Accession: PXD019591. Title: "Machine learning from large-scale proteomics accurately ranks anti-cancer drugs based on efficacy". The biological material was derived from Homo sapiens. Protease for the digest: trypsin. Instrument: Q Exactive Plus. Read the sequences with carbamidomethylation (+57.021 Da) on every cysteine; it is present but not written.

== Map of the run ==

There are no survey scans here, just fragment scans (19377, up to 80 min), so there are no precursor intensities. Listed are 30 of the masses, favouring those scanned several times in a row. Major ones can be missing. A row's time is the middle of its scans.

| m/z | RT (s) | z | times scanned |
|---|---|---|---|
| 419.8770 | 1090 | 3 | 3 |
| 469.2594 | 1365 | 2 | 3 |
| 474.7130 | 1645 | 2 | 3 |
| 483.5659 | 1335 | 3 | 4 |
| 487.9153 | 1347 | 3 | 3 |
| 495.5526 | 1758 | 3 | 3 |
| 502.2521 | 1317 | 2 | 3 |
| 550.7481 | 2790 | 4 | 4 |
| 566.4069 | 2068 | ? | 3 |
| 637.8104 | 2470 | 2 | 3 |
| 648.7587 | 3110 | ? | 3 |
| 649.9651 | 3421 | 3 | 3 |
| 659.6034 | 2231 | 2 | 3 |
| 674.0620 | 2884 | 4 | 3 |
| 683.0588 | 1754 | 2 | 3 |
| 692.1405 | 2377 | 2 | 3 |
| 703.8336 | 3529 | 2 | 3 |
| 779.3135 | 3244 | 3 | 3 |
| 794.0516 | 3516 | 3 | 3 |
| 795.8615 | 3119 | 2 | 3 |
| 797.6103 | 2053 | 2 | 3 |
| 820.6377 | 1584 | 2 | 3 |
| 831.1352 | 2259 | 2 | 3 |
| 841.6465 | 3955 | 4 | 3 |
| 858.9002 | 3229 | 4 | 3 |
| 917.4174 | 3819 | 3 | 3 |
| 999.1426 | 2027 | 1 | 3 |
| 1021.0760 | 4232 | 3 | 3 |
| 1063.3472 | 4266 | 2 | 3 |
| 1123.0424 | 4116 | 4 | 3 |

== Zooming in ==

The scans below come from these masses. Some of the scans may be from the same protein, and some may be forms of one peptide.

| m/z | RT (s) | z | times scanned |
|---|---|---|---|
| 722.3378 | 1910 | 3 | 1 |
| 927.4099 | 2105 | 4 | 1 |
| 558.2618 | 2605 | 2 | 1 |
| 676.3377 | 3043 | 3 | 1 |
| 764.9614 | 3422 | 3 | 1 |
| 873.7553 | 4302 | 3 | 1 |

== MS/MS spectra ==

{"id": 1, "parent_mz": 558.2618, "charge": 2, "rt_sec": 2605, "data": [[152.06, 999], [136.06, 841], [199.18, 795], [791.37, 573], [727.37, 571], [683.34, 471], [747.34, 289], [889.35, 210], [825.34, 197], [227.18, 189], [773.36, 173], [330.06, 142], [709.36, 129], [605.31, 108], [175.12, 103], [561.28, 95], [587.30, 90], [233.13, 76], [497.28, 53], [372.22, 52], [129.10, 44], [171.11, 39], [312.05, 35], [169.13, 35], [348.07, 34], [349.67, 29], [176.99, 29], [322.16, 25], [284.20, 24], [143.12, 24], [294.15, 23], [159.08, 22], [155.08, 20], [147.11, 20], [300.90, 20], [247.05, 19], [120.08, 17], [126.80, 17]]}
Possible peptides: {"ILGET[Phospho]SLM[Oxidation]R": "55%", "ILGETS[Phospho]LM[Oxidation]R": "40%"}
Source protein: Serine/threonine-protein kinase Chk2 (CHEK2, O96017)
Ion assignments under the best match:
ion	m/z
y1	175.12
a2	199.18
b2	227.18
b3	284.20
y2	322.16
y5-H3PO4	605.31
y7-H3PO4	791.37
y7	889.35

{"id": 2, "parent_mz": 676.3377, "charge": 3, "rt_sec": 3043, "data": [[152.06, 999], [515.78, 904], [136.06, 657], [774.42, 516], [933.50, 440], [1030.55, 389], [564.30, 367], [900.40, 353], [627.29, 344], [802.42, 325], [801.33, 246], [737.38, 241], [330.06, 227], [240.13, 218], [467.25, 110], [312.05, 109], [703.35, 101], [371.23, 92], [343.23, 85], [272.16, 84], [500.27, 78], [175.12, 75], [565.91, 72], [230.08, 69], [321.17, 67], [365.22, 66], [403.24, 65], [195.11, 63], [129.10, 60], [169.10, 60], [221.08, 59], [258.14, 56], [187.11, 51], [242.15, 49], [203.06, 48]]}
Possible peptides: {"ARVS[Phospho]SGYVPPPVATPFSSK": "45%", "ARVSS[Phospho]GYVPPPVATPFSSK": "45%"}
Source protein: Zyxin (ZYX, Q15942)
Ion assignments under the best match:
ion	m/z
y1-H2O	129.10
internal PP	195.11
internal VAT	272.16
y3	321.17
internal PPVA	365.22
y9++	467.25
y10++	515.78
y11++	564.30
b7-H3PO4	703.35
y7	737.38
b7	801.33
b8-H3PO4	802.42
b8	900.40
y9	933.50
y10	1030.55

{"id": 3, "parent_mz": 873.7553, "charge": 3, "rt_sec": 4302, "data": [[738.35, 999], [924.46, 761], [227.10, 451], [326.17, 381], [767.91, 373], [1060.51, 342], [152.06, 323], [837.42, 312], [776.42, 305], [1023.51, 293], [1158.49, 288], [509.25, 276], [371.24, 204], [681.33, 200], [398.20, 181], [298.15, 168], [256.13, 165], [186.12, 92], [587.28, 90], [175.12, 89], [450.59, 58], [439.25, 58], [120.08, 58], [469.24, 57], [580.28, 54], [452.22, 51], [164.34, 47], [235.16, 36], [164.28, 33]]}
Possible peptides: {"TLCGT[Phospho]PTYLAPEVLVSVGTAGYNR": "45%", "T[Phospho]LCGTPTYLAPEVLVSVGTAGYNR": "30%", "TLCGTPT[Phospho]YLAPEVLVSVGTAGYNR": "10%", "other": "15%"}
Source protein: Serine/threonine-protein kinase Chk2 (CHEK2, O96017)
Ion assignments under the best match:
ion	m/z
y1	175.12
internal PE	227.10
internal PEV	326.17
internal PEVL	439.25
y3	452.22
y4	509.25
y5	580.28
y6	681.33
y7	738.35
y8	837.42
y9	924.46
y10	1023.51
b10-H3PO4	1060.51
b10	1158.49

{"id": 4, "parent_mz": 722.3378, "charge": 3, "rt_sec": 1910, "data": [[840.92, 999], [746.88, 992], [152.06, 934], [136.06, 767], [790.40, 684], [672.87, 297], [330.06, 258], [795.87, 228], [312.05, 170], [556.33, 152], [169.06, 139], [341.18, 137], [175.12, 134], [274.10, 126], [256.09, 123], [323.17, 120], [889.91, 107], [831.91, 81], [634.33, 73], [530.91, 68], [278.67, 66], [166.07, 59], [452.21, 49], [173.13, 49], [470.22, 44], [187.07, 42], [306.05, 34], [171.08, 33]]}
Possible peptides: none found

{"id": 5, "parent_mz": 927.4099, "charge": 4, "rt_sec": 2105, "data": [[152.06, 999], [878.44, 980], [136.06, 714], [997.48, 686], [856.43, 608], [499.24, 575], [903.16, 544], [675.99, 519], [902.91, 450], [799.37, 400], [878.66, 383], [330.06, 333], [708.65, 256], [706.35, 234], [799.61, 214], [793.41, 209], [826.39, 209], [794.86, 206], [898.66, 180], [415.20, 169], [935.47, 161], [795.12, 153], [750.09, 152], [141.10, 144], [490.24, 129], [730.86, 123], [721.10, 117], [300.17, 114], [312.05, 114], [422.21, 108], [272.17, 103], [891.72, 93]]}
Possible peptides: {"IWDPTPSHT[Phospho]PAGAAT[Phospho]PGRGDTPGHATPGHGGATSSAR": "10%", "IWDPTPSHT[Phospho]PAGAATPGRGDT[Phospho]PGHATPGHGGATSSAR": "10%", "IWDPT[Phospho]PSHT[Phospho]PAGAATPGRGDTPGHATPGHGGATSSAR": "5%", "IWDPT[Phospho]PSHTPAGAAT[Phospho]PGRGDTPGHATPGHGGATSSAR": "5%", "other": "70%"}
Source protein: Splicing factor 3B subunit 1 (SF3B1, O75533), if the peptide is right
Ion assignments under the best match:
ion	m/z
a2	272.17
b2	300.17
b3	415.20
y9++	422.21
y11-H2O++	490.24
y11++	499.24
y8	706.35
y16++	730.86
prec-H3PO4++++	902.91
prec-H3PO4++++ 13C	903.16
y11	997.48

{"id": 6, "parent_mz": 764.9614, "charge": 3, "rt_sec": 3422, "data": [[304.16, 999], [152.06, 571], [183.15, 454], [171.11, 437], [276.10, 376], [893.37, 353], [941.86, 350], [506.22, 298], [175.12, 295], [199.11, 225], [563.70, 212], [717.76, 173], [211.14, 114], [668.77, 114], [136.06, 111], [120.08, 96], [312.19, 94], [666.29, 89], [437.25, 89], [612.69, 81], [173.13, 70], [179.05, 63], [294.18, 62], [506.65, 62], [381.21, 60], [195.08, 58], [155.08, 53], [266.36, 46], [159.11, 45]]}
Possible peptides: {"TPLSFTNPLHS[Phospho]DDS[Phospho]DSDER": "85%", "other": "15%"}
Source protein: Tyrosine-protein phosphatase non-receptor type 12 (PTPN12, Q05209)
Ion assignments:
ion	m/z
F immonium	120.08
a2	171.11
y1	175.12
internal PL-CO	183.15
b2	199.11
internal PL	211.14
b3-H2O	294.18
y2	304.16
b3	312.19
b4-H2O	381.21
y4	506.22
y10-H3PO4++	612.69
y12-H3PO4++	717.76

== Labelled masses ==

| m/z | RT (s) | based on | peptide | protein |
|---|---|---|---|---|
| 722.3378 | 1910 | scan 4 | unlabelled | - |
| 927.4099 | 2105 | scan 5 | IWDPTPSHT[Phospho]PAGAAT[Phospho]PGRGDTPGHATPGHGGATSSAR (only a guess) | SF3B1, if the peptide is right |
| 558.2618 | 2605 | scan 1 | ILGET[Phospho]SLM[Oxidation]R (site uncertain) | CHEK2 |
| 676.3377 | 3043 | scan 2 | ARVS[Phospho]SGYVPPPVATPFSSK (site uncertain) | ZYX |
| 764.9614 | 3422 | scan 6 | TPLSFTNPLHS[Phospho]DDS[Phospho]DSDER | PTPN12 |
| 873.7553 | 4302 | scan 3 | TLCGT[Phospho]PTYLAPEVLVSVGTAGYNR (site uncertain) | CHEK2 |

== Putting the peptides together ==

- Scans 1 and 3: 2 peptides of Serine/threonine-protein kinase Chk2 (CHEK2, O96017). These scans cover residues 374-406 of its 543 residues.